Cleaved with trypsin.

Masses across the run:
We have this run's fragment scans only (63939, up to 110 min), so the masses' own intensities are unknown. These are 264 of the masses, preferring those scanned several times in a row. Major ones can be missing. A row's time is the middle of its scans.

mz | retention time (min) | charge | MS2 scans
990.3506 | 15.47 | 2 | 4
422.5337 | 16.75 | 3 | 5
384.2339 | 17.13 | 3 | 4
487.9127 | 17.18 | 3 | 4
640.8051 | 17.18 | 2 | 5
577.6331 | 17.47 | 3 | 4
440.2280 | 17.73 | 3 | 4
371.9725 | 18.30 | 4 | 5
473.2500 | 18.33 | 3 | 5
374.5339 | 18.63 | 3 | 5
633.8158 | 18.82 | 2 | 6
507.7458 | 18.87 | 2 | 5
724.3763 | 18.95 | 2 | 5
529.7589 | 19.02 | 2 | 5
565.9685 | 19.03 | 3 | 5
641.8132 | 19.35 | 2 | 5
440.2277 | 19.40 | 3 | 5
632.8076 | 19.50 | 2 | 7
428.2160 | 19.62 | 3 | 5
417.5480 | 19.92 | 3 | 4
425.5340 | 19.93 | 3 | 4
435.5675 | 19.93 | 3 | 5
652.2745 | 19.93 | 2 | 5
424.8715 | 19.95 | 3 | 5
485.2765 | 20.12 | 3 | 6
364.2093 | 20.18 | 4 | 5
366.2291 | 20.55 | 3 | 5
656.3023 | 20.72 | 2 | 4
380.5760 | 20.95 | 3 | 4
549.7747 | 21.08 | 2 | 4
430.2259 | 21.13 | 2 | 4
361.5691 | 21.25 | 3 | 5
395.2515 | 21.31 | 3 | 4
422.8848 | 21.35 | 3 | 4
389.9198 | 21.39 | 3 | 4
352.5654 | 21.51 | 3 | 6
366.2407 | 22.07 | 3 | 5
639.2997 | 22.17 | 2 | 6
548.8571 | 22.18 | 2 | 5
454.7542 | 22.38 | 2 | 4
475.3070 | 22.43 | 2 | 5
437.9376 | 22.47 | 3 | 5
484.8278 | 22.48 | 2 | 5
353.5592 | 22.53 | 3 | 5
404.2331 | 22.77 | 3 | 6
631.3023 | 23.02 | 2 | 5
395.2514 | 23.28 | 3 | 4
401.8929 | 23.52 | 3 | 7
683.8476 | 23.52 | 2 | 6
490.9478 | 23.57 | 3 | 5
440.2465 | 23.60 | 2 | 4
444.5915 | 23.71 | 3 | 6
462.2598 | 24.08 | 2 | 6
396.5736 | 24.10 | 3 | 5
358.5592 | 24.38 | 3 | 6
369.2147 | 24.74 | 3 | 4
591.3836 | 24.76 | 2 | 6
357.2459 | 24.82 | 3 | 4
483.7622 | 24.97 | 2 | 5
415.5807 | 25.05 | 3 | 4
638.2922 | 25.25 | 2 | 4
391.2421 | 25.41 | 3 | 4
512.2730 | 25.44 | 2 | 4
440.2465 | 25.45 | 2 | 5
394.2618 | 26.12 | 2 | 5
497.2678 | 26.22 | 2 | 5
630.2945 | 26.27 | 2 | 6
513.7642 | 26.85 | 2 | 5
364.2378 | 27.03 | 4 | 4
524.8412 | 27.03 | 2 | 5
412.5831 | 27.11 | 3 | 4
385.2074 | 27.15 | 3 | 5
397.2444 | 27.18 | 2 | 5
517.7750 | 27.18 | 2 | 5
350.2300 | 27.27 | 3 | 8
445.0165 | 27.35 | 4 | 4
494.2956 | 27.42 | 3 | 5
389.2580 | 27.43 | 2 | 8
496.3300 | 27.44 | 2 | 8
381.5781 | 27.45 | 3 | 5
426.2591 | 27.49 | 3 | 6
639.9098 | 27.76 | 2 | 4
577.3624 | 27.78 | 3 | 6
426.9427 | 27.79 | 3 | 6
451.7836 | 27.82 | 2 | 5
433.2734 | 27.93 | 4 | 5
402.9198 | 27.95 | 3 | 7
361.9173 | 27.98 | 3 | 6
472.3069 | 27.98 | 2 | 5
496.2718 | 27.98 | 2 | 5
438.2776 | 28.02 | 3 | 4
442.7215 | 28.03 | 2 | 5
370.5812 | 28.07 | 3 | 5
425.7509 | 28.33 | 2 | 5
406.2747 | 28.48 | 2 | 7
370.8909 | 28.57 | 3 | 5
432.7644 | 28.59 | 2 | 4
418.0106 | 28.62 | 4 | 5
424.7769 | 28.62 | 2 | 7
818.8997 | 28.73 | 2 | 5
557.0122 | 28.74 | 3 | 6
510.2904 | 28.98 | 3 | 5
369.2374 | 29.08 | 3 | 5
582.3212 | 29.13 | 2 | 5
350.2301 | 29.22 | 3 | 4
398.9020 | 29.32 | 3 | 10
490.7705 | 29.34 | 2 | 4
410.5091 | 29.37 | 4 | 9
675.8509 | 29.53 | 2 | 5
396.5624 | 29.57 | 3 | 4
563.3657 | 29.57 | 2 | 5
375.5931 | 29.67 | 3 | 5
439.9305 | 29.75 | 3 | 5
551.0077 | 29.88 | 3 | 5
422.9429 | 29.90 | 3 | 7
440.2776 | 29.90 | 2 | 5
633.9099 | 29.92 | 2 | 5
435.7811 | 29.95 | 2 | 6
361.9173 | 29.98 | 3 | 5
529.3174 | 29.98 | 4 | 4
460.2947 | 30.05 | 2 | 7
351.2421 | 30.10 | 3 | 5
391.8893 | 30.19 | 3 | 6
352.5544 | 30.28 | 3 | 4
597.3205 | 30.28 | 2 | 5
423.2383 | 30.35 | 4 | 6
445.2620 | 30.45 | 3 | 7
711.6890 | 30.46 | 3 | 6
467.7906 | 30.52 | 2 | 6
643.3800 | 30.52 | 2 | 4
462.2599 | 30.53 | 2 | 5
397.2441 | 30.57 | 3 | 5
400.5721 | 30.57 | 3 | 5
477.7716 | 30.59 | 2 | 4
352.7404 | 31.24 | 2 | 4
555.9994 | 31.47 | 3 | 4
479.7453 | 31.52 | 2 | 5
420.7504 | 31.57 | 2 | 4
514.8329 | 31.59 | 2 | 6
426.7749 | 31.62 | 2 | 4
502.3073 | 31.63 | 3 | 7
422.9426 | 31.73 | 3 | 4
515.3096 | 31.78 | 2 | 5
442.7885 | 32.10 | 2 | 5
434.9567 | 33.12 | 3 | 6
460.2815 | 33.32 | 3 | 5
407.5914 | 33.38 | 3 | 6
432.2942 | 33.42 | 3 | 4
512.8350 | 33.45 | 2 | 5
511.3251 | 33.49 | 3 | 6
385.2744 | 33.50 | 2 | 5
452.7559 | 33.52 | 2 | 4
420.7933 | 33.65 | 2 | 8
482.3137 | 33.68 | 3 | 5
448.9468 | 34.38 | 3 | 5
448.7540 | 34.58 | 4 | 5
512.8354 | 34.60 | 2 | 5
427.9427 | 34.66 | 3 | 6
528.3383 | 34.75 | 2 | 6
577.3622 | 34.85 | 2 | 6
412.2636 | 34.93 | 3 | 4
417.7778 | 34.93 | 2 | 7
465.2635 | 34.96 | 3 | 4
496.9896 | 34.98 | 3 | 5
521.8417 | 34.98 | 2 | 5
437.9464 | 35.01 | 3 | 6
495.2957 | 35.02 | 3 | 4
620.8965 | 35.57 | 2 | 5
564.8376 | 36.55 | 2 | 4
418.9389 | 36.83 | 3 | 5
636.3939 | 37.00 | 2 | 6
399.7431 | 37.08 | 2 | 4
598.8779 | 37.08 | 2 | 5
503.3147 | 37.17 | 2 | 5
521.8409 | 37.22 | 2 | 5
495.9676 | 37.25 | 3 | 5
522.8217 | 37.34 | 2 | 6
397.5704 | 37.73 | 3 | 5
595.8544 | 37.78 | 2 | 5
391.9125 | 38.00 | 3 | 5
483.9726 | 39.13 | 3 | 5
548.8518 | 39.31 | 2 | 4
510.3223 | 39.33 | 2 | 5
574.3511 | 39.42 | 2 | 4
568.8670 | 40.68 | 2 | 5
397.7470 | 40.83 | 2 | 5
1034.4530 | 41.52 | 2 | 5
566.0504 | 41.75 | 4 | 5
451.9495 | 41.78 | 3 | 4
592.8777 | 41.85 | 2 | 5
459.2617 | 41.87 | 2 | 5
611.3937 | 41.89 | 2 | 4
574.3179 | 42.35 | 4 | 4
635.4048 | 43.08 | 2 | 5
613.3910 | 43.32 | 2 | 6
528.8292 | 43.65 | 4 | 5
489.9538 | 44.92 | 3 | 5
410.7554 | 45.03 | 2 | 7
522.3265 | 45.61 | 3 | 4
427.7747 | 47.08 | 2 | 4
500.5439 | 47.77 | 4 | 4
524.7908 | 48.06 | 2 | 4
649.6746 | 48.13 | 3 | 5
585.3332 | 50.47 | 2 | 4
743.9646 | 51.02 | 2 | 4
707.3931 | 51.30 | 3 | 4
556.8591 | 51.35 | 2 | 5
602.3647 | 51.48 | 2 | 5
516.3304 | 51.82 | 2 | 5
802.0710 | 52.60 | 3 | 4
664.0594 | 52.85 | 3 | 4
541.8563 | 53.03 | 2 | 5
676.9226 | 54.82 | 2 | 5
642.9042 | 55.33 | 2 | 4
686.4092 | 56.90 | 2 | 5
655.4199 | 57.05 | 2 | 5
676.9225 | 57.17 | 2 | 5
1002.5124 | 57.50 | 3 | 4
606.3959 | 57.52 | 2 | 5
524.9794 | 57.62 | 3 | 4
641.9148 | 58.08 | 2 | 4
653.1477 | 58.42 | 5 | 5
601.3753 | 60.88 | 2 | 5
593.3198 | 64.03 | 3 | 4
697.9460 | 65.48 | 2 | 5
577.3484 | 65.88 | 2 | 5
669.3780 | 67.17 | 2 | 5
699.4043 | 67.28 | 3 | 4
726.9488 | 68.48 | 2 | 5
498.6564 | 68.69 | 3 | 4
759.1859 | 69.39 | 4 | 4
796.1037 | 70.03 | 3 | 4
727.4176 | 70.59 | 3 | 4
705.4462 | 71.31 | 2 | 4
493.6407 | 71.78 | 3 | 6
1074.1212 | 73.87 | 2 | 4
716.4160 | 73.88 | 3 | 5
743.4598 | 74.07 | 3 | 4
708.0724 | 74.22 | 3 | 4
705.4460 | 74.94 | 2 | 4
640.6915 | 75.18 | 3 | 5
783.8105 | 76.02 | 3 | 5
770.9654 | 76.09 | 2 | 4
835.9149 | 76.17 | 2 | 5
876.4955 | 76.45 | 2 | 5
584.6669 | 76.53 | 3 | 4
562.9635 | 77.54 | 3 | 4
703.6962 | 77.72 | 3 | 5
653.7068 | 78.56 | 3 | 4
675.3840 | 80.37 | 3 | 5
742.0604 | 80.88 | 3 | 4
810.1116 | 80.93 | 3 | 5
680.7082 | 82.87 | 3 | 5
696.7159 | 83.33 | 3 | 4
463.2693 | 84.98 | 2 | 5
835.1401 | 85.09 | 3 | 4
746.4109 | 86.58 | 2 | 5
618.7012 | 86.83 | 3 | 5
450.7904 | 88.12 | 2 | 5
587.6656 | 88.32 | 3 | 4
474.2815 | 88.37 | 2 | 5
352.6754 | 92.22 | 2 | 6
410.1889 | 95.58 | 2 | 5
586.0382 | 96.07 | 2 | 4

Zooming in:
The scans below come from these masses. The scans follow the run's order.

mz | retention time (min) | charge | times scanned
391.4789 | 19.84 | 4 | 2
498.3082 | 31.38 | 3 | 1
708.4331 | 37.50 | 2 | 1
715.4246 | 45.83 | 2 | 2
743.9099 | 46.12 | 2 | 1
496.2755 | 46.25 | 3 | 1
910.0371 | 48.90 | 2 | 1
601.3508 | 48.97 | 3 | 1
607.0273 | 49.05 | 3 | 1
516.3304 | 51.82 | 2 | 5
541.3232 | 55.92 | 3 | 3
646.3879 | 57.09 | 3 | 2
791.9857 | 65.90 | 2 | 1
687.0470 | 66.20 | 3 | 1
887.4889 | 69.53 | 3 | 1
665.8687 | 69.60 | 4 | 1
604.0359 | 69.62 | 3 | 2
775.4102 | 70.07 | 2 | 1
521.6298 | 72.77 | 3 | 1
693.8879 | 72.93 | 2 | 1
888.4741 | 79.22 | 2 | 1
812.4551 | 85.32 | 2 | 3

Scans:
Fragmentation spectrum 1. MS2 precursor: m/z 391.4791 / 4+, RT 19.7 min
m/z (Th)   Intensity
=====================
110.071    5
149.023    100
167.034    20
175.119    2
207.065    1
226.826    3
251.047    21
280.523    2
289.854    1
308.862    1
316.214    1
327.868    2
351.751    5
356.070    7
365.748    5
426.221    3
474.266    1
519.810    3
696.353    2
ID: (tmtpro)-RAVVHGGGVNHR
Estimated probability: 90%
Lower-ranked matches: none
Marked peaks: 175.119 = y1 | 426.221 = y3 | 696.353 = y7 | 316.214 = b3++ | 365.748 = b4++ | 289.854 = b5+++ | 308.862 = b6+++ | 327.868 = b7+++ | 519.810 = b8++ | 110.071 = immonium H

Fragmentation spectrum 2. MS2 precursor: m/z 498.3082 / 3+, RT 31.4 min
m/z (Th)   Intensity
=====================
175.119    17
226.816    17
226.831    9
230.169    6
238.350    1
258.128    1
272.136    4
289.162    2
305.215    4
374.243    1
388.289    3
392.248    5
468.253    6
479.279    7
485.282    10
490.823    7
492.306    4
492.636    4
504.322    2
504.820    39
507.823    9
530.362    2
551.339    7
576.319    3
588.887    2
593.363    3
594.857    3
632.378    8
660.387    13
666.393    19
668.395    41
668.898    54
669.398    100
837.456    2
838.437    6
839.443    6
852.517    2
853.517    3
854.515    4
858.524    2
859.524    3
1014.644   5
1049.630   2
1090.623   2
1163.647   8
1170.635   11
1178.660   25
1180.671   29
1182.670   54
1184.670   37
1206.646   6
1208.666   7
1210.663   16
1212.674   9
ID: (tmtpro)-SSPK(tmtpro)PVNR
Estimated probability: 99%
Lower-ranked matches: none
Marked peaks: 175.119 = y1 | 289.162 = y2 | 485.282 = y4 | 1014.644 = y6 | 507.823 = y6++ | 551.339 = y7++ | 392.248 = b1 | 479.279 = b2 | 504.820 = b4++ | 272.136 = y2-NH3 | 468.253 = y4-NH3 | 492.306 = precursor-H2O+++ | 492.636 = precursor-NH3+++ | 305.215 = intact tag

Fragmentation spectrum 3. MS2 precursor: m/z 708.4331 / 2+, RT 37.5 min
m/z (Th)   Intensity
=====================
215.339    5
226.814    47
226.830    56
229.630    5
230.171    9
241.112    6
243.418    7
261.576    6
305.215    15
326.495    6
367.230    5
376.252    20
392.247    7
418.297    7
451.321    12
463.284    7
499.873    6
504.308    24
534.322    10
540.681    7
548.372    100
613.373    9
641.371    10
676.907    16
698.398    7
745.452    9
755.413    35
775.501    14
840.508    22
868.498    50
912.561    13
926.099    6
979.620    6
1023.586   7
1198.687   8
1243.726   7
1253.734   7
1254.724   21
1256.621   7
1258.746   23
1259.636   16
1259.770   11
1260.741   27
ID: (tmtpro)-AQHGGIPK(tmtpro)
Estimated probability: 99%
Lower-ranked matches: none
Marked peaks: 451.321 = y1 | 548.372 = y2 | 775.501 = y5 | 912.561 = y6 | 376.252 = b1 | 504.308 = b2 | 641.371 = b3 | 698.398 = b4 | 755.413 = b5 | 868.498 = b6 | 1023.586 = y7-NH3 | 613.373 = a3 | 840.508 = a6 | 305.215 = intact tag

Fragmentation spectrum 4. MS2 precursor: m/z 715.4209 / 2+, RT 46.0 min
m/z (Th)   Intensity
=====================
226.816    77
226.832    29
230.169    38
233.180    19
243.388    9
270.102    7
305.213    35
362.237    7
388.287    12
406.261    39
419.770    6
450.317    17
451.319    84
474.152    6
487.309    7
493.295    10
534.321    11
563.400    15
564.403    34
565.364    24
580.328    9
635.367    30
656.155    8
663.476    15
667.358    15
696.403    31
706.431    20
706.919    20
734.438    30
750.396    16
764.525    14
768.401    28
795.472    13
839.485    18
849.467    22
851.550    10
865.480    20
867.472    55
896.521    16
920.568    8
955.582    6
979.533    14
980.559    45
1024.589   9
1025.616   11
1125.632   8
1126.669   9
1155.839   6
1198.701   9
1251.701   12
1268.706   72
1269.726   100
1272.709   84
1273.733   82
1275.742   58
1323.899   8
ID: (tmtpro)-TQTVMNK(tmtpro)
Estimated probability: 99%
Lower-ranked matches: none
Marked peaks: 451.319 = y1 | 565.364 = y2 | 696.403 = y3 | 795.472 = y4 | 896.521 = y5 | 1024.589 = y6 | 406.261 = b1 | 534.321 = b2 | 635.367 = b3 | 734.438 = b4 | 865.480 = b5 | 979.533 = b6 | 305.213 = intact tag
Another precursor seems to contribute: (tmtpro)-TSSSTVIK(tmtpro) [z=2] - 493.295 = b2 | 564.403 = y2 | 580.328 = b3 | 663.476 = y3 | 667.358 = b4 | 764.525 = y4 | 851.550 = y5 | 867.472 = b6 | 980.559 = b7 | 1025.616 = y7

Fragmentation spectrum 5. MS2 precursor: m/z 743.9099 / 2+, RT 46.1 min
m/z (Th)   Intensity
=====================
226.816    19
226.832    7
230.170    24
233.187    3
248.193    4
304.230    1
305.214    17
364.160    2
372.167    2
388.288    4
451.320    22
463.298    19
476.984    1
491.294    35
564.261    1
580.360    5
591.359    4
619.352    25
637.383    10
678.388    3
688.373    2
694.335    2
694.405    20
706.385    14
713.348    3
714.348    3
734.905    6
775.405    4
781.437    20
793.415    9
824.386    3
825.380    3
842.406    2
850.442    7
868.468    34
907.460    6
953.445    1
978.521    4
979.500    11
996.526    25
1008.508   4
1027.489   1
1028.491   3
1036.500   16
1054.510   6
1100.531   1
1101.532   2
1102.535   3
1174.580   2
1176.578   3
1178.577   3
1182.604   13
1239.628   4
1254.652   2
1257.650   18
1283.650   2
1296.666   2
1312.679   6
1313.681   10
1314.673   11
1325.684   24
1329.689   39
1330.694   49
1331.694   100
ID: (tmtpro)-WQSSGGEK(tmtpro)
Estimated probability: 99%
Lower-ranked matches: none
Marked peaks: 451.320 = y1 | 580.360 = y2 | 637.383 = y3 | 694.405 = y4 | 781.437 = y5 | 868.468 = y6 | 996.526 = y7 | 491.294 = b1 | 619.352 = b2 | 706.385 = b3 | 793.415 = b4 | 850.442 = b5 | 907.460 = b6 | 1036.500 = b7 | 978.521 = y7-H2O | 979.500 = y7-NH3 | 688.373 = b3-H2O | 775.405 = b4-H2O | 463.298 = a1 | 591.359 = a2 | 678.388 = a3 | 1008.508 = a7 | 734.905 = precursor-H2O++ | 305.214 = intact tag

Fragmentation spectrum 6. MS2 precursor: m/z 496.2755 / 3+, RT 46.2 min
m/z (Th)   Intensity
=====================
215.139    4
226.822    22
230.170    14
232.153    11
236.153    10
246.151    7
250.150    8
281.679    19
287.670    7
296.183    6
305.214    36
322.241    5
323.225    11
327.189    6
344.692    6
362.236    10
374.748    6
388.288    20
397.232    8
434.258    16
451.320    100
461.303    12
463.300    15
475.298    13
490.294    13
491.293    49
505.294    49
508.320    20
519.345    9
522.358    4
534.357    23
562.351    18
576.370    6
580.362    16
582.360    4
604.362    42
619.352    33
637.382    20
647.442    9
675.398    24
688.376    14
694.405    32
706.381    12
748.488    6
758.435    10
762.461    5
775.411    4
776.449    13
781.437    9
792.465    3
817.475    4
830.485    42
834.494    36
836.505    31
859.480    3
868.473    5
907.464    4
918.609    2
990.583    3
Same neutral mass as scan 5, in a different charge state and at about the same time. The peaks in common include that scan's b3, b6, y1, y2, y3, y4, y5 and y6.
ID: (tmtpro)-WQSSGGEK(tmtpro)
Estimated probability: 99%
Lower-ranked matches: none
Marked peaks: 451.320 = y1 | 580.362 = y2 | 637.382 = y3 | 694.405 = y4 | 781.437 = y5 | 868.473 = y6 | 491.293 = b1 | 619.352 = b2 | 706.381 = b3 | 907.464 = b6 | 562.351 = y2-H2O | 281.679 = y2-H2O++ | 688.376 = b3-H2O | 775.411 = b4-H2O | 463.300 = a1 | 305.214 = intact tag

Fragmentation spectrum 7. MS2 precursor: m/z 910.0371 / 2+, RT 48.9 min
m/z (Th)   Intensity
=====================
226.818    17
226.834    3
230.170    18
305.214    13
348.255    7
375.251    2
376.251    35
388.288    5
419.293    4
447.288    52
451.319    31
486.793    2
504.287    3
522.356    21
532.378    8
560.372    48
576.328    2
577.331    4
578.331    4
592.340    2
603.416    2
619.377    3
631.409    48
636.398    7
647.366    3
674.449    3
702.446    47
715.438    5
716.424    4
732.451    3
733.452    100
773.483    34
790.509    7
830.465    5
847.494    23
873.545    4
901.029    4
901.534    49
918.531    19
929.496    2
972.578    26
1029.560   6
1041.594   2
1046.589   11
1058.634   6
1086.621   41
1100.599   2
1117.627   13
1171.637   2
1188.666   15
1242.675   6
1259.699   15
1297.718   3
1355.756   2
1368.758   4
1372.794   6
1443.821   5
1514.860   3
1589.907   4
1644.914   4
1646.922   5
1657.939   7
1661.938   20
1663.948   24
ID: (tmtpro)-AAIAAAQANPNAK(tmtpro)
Estimated probability: 99%
Lower-ranked matches: none
Marked peaks: 451.319 = y1 | 522.356 = y2 | 636.398 = y3 | 733.452 = y4 | 847.494 = y5 | 918.531 = y6 | 1046.589 = y7 | 1117.627 = y8 | 1188.666 = y9 | 1259.699 = y10 | 1372.794 = y11 | 1443.821 = y12 | 376.251 = b1 | 447.288 = b2 | 560.372 = b3 | 631.409 = b4 | 702.446 = b5 | 773.483 = b6 | 901.534 = b7 | 972.578 = b8 | 1086.621 = b9 | 1297.718 = b11 | 1368.758 = b12 | 619.377 = y3-NH3 | 715.438 = y4-H2O | 716.424 = y4-NH3 | 830.465 = y5-NH3 | 1029.560 = y7-NH3 | 1100.599 = y8-NH3 | 1171.637 = y9-NH3 | 1242.675 = y10-NH3 | 1355.756 = y11-NH3 | 348.255 = a1 | 419.293 = a2 | 532.378 = a3 | 603.416 = a4 | 674.449 = a5 | 873.545 = a7 | 901.029 = precursor-H2O++ | 305.214 = intact tag

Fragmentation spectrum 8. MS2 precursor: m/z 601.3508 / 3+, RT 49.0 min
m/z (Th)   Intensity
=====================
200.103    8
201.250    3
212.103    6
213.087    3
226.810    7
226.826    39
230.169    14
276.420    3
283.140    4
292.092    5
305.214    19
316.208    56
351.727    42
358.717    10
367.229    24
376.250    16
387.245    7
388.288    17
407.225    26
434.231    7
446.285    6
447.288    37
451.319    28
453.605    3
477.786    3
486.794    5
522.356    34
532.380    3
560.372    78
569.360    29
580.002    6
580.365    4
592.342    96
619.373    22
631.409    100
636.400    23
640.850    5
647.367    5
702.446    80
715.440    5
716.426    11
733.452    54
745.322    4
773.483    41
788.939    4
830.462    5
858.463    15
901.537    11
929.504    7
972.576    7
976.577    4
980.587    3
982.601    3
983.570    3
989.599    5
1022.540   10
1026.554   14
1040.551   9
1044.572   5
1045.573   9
ID: unassigned

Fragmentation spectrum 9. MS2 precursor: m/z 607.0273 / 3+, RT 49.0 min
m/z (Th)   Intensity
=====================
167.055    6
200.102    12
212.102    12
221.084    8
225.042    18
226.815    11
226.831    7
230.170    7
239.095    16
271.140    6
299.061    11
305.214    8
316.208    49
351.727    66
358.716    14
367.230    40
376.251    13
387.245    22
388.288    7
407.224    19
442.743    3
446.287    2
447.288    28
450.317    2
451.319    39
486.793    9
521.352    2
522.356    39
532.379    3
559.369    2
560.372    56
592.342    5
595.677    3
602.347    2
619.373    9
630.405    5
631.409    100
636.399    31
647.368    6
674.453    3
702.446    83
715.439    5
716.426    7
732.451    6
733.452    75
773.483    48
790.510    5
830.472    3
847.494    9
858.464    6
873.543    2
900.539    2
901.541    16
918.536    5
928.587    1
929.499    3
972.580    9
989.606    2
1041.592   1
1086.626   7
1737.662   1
Same neutral mass as scan 7, at another charge and at about the same time. Shared peaks include that scan's b8, b9, y1, y2, y3, y4, y5 and y6.
ID: (tmtpro)-AAIAAAQANPNAK(tmtpro)
Estimated probability: 99%
Lower-ranked matches: none
Marked peaks: 451.319 = y1 | 522.356 = y2 | 636.399 = y3 | 733.452 = y4 | 367.230 = y4++ | 847.494 = y5 | 918.536 = y6 | 376.251 = b1 | 447.288 = b2 | 560.372 = b3 | 631.409 = b4 | 702.446 = b5 | 773.483 = b6 | 901.541 = b7 | 972.580 = b8 | 1086.626 = b9 | 619.373 = y3-NH3 | 715.439 = y4-H2O | 716.426 = y4-NH3 | 358.716 = y4-NH3++ | 830.472 = y5-NH3 | 532.379 = a3 | 674.453 = a5 | 873.543 = a7 | 200.102 = AQ internal | 212.102 = NP internal | 271.140 = AAQ internal | 305.214 = intact tag

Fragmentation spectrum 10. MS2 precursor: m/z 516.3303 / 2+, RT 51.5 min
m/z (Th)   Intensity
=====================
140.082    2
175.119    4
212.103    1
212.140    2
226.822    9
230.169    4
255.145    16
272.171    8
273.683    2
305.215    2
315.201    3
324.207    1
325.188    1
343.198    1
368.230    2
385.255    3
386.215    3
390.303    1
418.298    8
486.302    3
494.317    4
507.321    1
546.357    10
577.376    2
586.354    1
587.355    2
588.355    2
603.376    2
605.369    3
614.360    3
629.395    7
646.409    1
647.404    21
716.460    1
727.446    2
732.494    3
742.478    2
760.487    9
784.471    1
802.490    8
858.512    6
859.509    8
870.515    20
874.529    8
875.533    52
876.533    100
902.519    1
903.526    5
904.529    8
ID: unknown

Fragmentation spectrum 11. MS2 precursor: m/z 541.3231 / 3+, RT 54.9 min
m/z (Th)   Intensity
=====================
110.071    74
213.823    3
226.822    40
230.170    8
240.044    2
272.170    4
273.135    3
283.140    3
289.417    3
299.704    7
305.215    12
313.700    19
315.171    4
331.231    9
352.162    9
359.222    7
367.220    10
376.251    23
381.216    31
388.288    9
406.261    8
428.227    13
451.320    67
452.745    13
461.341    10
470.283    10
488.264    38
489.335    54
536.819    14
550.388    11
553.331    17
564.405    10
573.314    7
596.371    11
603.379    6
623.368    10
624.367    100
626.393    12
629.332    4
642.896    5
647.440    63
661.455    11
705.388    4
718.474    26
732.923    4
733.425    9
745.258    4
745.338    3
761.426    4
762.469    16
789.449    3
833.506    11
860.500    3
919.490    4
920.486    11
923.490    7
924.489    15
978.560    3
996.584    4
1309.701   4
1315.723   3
ID: (tmtpro)-TFAHVDPVK(tmtpro)
Estimated probability: 99%
Lower-ranked matches: none
Marked peaks: 451.320 = y1 | 550.388 = y2 | 647.440 = y3 | 762.469 = y4 | 406.261 = b1 | 553.331 = b2 | 624.367 = b3 | 761.426 = b4 | 381.216 = b4++ | 860.500 = b5 | 488.264 = b6++ | 596.371 = a3 | 352.162 = HVD internal | 110.071 = immonium H | 305.215 = intact tag

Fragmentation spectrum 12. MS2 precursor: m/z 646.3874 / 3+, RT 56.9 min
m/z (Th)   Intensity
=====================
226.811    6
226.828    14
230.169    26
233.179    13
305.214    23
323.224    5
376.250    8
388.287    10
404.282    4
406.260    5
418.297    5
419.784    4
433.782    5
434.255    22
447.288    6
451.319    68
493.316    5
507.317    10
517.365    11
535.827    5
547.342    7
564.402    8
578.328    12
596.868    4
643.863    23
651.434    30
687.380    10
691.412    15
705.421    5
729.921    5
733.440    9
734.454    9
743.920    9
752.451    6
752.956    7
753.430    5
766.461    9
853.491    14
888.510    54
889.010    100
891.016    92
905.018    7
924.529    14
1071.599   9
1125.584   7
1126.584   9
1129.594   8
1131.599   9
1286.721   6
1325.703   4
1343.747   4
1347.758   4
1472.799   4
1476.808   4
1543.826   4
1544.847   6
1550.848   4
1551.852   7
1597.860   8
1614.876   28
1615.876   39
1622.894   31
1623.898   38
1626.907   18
ID: (tmtpro)-EK(tmtpro)FGTDSLK(tmtpro)
Estimated probability: 99%
Lower-ranked matches: none
Marked peaks: 451.319 = y1 | 564.402 = y2 | 651.434 = y3 | 766.461 = y4 | 924.529 = y6 | 1071.599 = y7 | 752.451 = y8++ | 434.255 = b1 | 433.782 = b2++ | 507.317 = b3++ | 535.827 = b4++ | 1286.721 = b6 | 643.863 = b6++ | 687.380 = b7++ | 743.920 = b8++ | 406.260 = a1 | 305.214 = intact tag | 752.956 = y8++ isotope

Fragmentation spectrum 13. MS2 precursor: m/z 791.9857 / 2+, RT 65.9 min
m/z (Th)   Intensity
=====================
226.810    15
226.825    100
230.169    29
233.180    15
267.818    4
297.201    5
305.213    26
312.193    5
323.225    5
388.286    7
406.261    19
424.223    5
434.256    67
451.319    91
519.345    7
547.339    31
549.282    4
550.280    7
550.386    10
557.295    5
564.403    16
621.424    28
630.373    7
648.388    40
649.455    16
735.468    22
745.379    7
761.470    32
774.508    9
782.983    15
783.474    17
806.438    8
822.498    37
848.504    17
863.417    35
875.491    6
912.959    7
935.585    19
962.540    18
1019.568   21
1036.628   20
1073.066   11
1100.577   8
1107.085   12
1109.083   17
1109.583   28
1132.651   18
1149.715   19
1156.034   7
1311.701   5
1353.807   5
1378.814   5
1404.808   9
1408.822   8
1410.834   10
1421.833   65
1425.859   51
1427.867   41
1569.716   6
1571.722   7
ID: (tmtpro)-EITLSNGLK(tmtpro)
Estimated probability: 99%
Lower-ranked matches: none
Marked peaks: 451.319 = y1 | 564.403 = y2 | 621.424 = y3 | 735.468 = y4 | 822.498 = y5 | 935.585 = y6 | 1036.628 = y7 | 1149.715 = y8 | 434.256 = b1 | 547.339 = b2 | 648.388 = b3 | 761.470 = b4 | 848.504 = b5 | 962.540 = b6 | 1019.568 = b7 | 1132.651 = b8 | 630.373 = b3-H2O | 406.261 = a1 | 519.345 = a2 | 782.983 = precursor-H2O++ | 783.474 = precursor-NH3++ | 305.213 = intact tag

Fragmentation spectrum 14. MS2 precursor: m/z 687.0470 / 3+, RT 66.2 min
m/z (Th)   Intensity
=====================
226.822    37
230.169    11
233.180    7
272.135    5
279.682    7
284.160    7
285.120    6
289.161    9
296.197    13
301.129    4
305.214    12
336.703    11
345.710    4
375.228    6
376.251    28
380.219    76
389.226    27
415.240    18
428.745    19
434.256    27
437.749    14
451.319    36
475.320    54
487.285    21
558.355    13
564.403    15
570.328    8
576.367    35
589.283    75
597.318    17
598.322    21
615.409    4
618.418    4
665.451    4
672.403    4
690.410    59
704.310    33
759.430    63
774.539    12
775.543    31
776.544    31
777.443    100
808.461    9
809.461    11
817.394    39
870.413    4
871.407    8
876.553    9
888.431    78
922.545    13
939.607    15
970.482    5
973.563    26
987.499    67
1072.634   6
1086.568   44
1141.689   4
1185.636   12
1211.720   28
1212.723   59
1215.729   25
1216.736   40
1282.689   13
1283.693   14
ID: (tmtpro)-AVTNSPVVVALDYHNR
Estimated probability: 99%
Lower-ranked matches: none
Marked peaks: 289.161 = y2 | 589.283 = y4 | 704.310 = y5 | 817.394 = y6 | 888.431 = y7 | 987.499 = y8 | 1086.568 = y9 | 1185.636 = y10 | 1282.689 = y11 | 376.251 = b1 | 475.320 = b2 | 576.367 = b3 | 690.410 = b4 | 777.443 = b5 | 973.563 = b7 | 1072.634 = b8 | 272.135 = y2-NH3 | 870.413 = y7-H2O | 871.407 = y7-NH3 | 970.482 = y8-NH3 | 558.355 = b3-H2O | 672.403 = b4-H2O | 759.430 = b5-H2O | 284.160 = SPV internal | 296.197 = PVV internal | 301.129 = YH internal | 305.214 = intact tag | 1283.693 = y11 isotope

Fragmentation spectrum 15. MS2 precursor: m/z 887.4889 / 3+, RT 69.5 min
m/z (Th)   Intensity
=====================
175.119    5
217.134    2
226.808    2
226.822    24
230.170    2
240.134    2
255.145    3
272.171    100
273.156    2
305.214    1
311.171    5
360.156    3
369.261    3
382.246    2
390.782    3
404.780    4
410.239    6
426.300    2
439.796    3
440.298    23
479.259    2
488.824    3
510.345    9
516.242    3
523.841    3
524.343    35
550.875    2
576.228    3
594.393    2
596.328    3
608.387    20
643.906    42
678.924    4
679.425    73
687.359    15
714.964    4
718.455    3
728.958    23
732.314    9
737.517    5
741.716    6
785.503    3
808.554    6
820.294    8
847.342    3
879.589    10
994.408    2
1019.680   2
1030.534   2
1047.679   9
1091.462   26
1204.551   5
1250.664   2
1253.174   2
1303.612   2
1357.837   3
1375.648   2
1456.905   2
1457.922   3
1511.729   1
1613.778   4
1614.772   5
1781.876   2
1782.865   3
ID: (tmtpro)-K(tmtpro)AAPAPAAAVIPFDTDEDPR
Estimated probability: 99%
Lower-ranked matches: none
Marked peaks: 175.119 = y1 | 272.171 = y2 | 516.242 = y4 | 732.314 = y6 | 847.342 = y7 | 994.408 = y8 | 1091.462 = y9 | 1204.551 = y10 | 1303.612 = y11 | 1613.778 = y15 | 1781.876 = y17 | 737.517 = b1 | 369.261 = b1++ | 808.554 = b2 | 404.780 = b2++ | 879.589 = b3 | 440.298 = b3++ | 488.824 = b4++ | 1047.679 = b5 | 524.343 = b5++ | 608.387 = b7++ | 643.906 = b8++ | 1357.837 = b9 | 679.425 = b9++ | 1456.905 = b10 | 728.958 = b10++ | 785.503 = b11++ | 255.145 = y2-NH3 | 1019.680 = a5 | 240.134 = AAP internal | 311.171 = AAPA internal | 360.156 = PFD internal | 410.239 = PAAAV internal | 479.259 = PAPAAA internal | 576.228 = PFDTD internal | 305.214 = intact tag | 1614.772 = y15 isotope | 1782.865 = y17 isotope

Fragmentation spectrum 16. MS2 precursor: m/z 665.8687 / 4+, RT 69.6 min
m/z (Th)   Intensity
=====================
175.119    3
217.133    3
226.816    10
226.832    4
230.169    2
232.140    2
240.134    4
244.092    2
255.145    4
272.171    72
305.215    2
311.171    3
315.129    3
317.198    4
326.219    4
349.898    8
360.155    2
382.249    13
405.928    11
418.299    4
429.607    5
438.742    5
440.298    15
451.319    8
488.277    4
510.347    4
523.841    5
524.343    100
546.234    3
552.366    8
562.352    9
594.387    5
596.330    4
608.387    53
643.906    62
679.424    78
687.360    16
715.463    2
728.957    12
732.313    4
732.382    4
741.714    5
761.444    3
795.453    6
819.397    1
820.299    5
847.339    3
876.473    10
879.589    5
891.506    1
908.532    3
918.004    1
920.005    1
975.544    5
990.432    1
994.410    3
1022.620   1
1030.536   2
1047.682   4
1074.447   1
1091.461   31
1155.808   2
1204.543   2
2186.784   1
Same neutral mass as scan 15, in a different charge state and at about the same time. The peaks in common include that scan's b10++, y1, y2, y6, y7, y8, y9 and y10.
ID: (tmtpro)-K(tmtpro)AAPAPAAAVIPFDTDEDPR
Estimated probability: 99%
Lower-ranked matches: none
Marked peaks: 175.119 = y1 | 272.171 = y2 | 732.313 = y6 | 847.339 = y7 | 994.410 = y8 | 1091.461 = y9 | 546.234 = y9++ | 1204.543 = y10 | 879.589 = b3 | 440.298 = b3++ | 1047.682 = b5 | 524.343 = b5++ | 608.387 = b7++ | 643.906 = b8++ | 679.424 = b9++ | 728.957 = b10++ | 255.145 = y2-NH3 | 240.134 = AAP internal | 311.171 = AAPA internal | 360.155 = PFD internal | 305.215 = intact tag
Another precursor seems to contribute: (tmtpro)-ASVAQNVILNETK(tmtpro) [z=3] - 451.319 = y1 | 552.366 = y2 | 562.352 = b3 | 761.444 = b5 | 795.453 = y4 | 908.532 = y5

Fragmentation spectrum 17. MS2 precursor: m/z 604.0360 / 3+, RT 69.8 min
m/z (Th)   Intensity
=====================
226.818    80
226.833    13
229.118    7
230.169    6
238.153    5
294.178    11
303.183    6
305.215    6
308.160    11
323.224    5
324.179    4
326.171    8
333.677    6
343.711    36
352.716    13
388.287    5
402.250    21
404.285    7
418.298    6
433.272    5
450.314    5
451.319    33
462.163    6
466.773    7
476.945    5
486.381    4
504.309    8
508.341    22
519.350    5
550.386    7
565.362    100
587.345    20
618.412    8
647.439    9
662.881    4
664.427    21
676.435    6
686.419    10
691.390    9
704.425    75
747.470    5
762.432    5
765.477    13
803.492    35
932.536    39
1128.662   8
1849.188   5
ID: (tmtpro)-QATVVELTVGGK(tmtpro)
Estimated probability: 99%
Lower-ranked matches: none
Marked peaks: 451.319 = y1 | 508.341 = y2 | 565.362 = y3 | 664.427 = y4 | 765.477 = y5 | 433.272 = b1 | 504.309 = b2 | 704.425 = b4 | 803.492 = b5 | 932.536 = b6 | 747.470 = y5-H2O | 587.345 = b3-H2O | 686.419 = b4-H2O | 1128.662 = b8-H2O | 229.118 = VE internal | 305.215 = intact tag

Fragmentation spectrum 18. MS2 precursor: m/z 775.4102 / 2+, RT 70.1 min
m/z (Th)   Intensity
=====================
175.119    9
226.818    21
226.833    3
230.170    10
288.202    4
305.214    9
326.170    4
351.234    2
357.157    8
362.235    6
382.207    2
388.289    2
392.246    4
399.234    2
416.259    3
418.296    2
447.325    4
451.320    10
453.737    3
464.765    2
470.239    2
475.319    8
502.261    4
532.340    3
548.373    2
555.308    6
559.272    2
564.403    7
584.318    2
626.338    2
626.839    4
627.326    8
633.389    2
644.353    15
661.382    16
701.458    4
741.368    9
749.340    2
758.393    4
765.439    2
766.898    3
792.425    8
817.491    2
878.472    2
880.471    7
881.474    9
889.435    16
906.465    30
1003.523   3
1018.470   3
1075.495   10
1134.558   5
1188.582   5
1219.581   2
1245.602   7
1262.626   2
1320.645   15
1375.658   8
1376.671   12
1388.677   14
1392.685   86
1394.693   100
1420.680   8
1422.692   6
ID: (tmtpro)-GLGEMNPMQLR
Estimated probability: 99%
Lower-ranked matches: none
Marked peaks: 175.119 = y1 | 288.202 = y2 | 416.259 = y3 | 644.353 = y5 | 758.393 = y6 | 889.435 = y7 | 1018.470 = y8 | 1075.495 = y9 | 1188.582 = y10 | 362.235 = b1 | 475.319 = b2 | 532.340 = b3 | 661.382 = b4 | 792.425 = b5 | 906.465 = b6 | 1003.523 = b7 | 1134.558 = b8 | 1262.626 = b9 | 399.234 = y3-NH3 | 627.326 = y5-NH3 | 741.368 = y6-NH3 | 1245.602 = b9-NH3 | 447.325 = a2 | 633.389 = a4 | 878.472 = a6 | 766.898 = precursor-NH3++ | 357.157 = PMQ internal | 470.239 = PMQL internal | 305.214 = intact tag

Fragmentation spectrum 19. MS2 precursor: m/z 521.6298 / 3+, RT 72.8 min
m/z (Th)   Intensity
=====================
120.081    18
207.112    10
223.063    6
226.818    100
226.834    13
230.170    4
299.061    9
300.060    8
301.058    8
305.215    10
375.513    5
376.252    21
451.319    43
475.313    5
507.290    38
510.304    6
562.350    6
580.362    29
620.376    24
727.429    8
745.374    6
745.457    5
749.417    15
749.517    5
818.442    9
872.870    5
ID: (tmtpro)-AMLESFEK(tmtpro)
Estimated probability: 99%
Lower-ranked matches: none
Marked peaks: 451.319 = y1 | 580.362 = y2 | 727.429 = y3 | 376.252 = b1 | 507.290 = b2 | 620.376 = b3 | 749.417 = b4 | 562.350 = y2-H2O | 818.442 = b5-H2O | 120.081 = immonium F | 305.215 = intact tag

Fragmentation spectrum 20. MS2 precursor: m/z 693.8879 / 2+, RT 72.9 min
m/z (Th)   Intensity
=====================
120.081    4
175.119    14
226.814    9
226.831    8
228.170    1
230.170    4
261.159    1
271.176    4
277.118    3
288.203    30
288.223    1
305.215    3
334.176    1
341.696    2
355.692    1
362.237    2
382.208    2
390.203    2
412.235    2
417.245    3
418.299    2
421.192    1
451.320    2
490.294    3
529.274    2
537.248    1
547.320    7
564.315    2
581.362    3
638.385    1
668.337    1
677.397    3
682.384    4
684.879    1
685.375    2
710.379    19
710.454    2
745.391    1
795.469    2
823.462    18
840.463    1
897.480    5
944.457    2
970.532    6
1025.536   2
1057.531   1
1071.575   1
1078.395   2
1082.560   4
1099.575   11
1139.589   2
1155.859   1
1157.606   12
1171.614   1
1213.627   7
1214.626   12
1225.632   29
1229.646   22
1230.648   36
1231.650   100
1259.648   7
ID: (tmtpro)-GQGYLFELR
Estimated probability: 99%
Lower-ranked matches: none
Marked peaks: 175.119 = y1 | 288.203 = y2 | 417.245 = y3 | 564.315 = y4 | 677.397 = y5 | 840.463 = y6 | 897.480 = y7 | 1025.536 = y8 | 362.237 = b1 | 490.294 = b2 | 547.320 = b3 | 710.379 = b4 | 823.462 = b5 | 970.532 = b6 | 1099.575 = b7 | 271.176 = y2-NH3 | 682.384 = a4 | 795.469 = a5 | 1071.575 = a7 | 684.879 = precursor-H2O++ | 685.375 = precursor-NH3++ | 334.176 = GYL internal | 390.203 = LFE internal | 120.081 = immonium F | 305.215 = intact tag

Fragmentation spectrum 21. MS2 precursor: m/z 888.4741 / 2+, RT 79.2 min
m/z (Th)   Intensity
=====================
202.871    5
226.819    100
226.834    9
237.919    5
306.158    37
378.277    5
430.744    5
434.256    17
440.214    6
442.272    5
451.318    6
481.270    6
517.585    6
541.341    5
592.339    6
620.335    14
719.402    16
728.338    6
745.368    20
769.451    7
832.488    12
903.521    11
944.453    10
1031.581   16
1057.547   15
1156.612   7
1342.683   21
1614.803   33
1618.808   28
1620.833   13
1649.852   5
ID: (tmtpro)-EWVLAQPGGLDMR
Estimated probability: 99%
Lower-ranked matches: none
Marked peaks: 306.158 = y2 | 745.368 = y7 | 944.453 = y9 | 1057.547 = y10 | 1156.612 = y11 | 1342.683 = y12 | 434.256 = b1 | 620.335 = b2 | 719.402 = b3 | 832.488 = b4 | 903.521 = b5 | 1031.581 = b6 | 728.338 = y7-NH3 | 592.339 = a2 | 440.214 = PGGLD internal

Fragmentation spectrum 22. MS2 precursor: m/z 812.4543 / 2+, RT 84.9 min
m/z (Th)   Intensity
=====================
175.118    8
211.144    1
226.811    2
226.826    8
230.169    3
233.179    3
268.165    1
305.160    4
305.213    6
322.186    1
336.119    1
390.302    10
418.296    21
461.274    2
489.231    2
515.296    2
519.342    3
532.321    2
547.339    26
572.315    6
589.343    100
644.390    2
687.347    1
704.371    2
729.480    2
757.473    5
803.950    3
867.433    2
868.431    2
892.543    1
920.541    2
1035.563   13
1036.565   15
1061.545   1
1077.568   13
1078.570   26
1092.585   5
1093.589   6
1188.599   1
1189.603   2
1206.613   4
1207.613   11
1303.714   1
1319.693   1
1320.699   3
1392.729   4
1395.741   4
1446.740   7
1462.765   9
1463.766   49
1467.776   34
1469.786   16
ID: (tmtpro)-IEPLYDGPLFR
Estimated probability: 99%
Lower-ranked matches: none
Marked peaks: 175.118 = y1 | 322.186 = y2 | 532.321 = y4 | 589.343 = y5 | 704.371 = y6 | 867.433 = y7 | 1077.568 = y9 | 1206.613 = y10 | 418.296 = b1 | 547.339 = b2 | 644.390 = b3 | 757.473 = b4 | 920.541 = b5 | 1035.563 = b6 | 1092.585 = b7 | 305.160 = y2-NH3 | 515.296 = y4-NH3 | 572.315 = y5-NH3 | 687.347 = y6-NH3 | 1188.599 = y10-H2O | 390.302 = a1 | 519.342 = a2 | 729.480 = a4 | 892.543 = a5 | 211.144 = PL internal | 268.165 = GPL internal | 336.119 = YDG internal | 489.231 = PLYD internal | 305.213 = intact tag | 1036.565 = b6 isotope | 1093.589 = b7 isotope

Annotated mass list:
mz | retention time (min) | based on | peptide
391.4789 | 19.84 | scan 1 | (tmtpro)-RAVVHGGGVNHR
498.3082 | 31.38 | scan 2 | (tmtpro)-SSPK(tmtpro)PVNR
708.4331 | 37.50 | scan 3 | (tmtpro)-AQHGGIPK(tmtpro)
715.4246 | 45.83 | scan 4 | (tmtpro)-TQTVMNK(tmtpro)
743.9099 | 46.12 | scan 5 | (tmtpro)-WQSSGGEK(tmtpro)
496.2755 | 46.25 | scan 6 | (tmtpro)-WQSSGGEK(tmtpro)
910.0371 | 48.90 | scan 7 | (tmtpro)-AAIAAAQANPNAK(tmtpro)
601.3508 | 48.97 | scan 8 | not assigned
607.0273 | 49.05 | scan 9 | (tmtpro)-AAIAAAQANPNAK(tmtpro)
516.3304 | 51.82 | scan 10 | not assigned
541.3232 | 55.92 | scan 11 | (tmtpro)-TFAHVDPVK(tmtpro)
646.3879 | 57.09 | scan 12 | (tmtpro)-EK(tmtpro)FGTDSLK(tmtpro)
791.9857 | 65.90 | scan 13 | (tmtpro)-EITLSNGLK(tmtpro)
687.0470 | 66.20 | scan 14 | (tmtpro)-AVTNSPVVVALDYHNR
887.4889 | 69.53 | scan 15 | (tmtpro)-K(tmtpro)AAPAPAAAVIPFDTDEDPR
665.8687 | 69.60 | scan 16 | (tmtpro)-K(tmtpro)AAPAPAAAVIPFDTDEDPR
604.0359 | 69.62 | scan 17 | (tmtpro)-QATVVELTVGGK(tmtpro)
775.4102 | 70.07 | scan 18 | (tmtpro)-GLGEMNPMQLR
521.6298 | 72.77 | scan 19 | (tmtpro)-AMLESFEK(tmtpro)
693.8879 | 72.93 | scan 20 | (tmtpro)-GQGYLFELR
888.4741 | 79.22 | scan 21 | (tmtpro)-EWVLAQPGGLDMR
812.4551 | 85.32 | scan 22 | (tmtpro)-IEPLYDGPLFR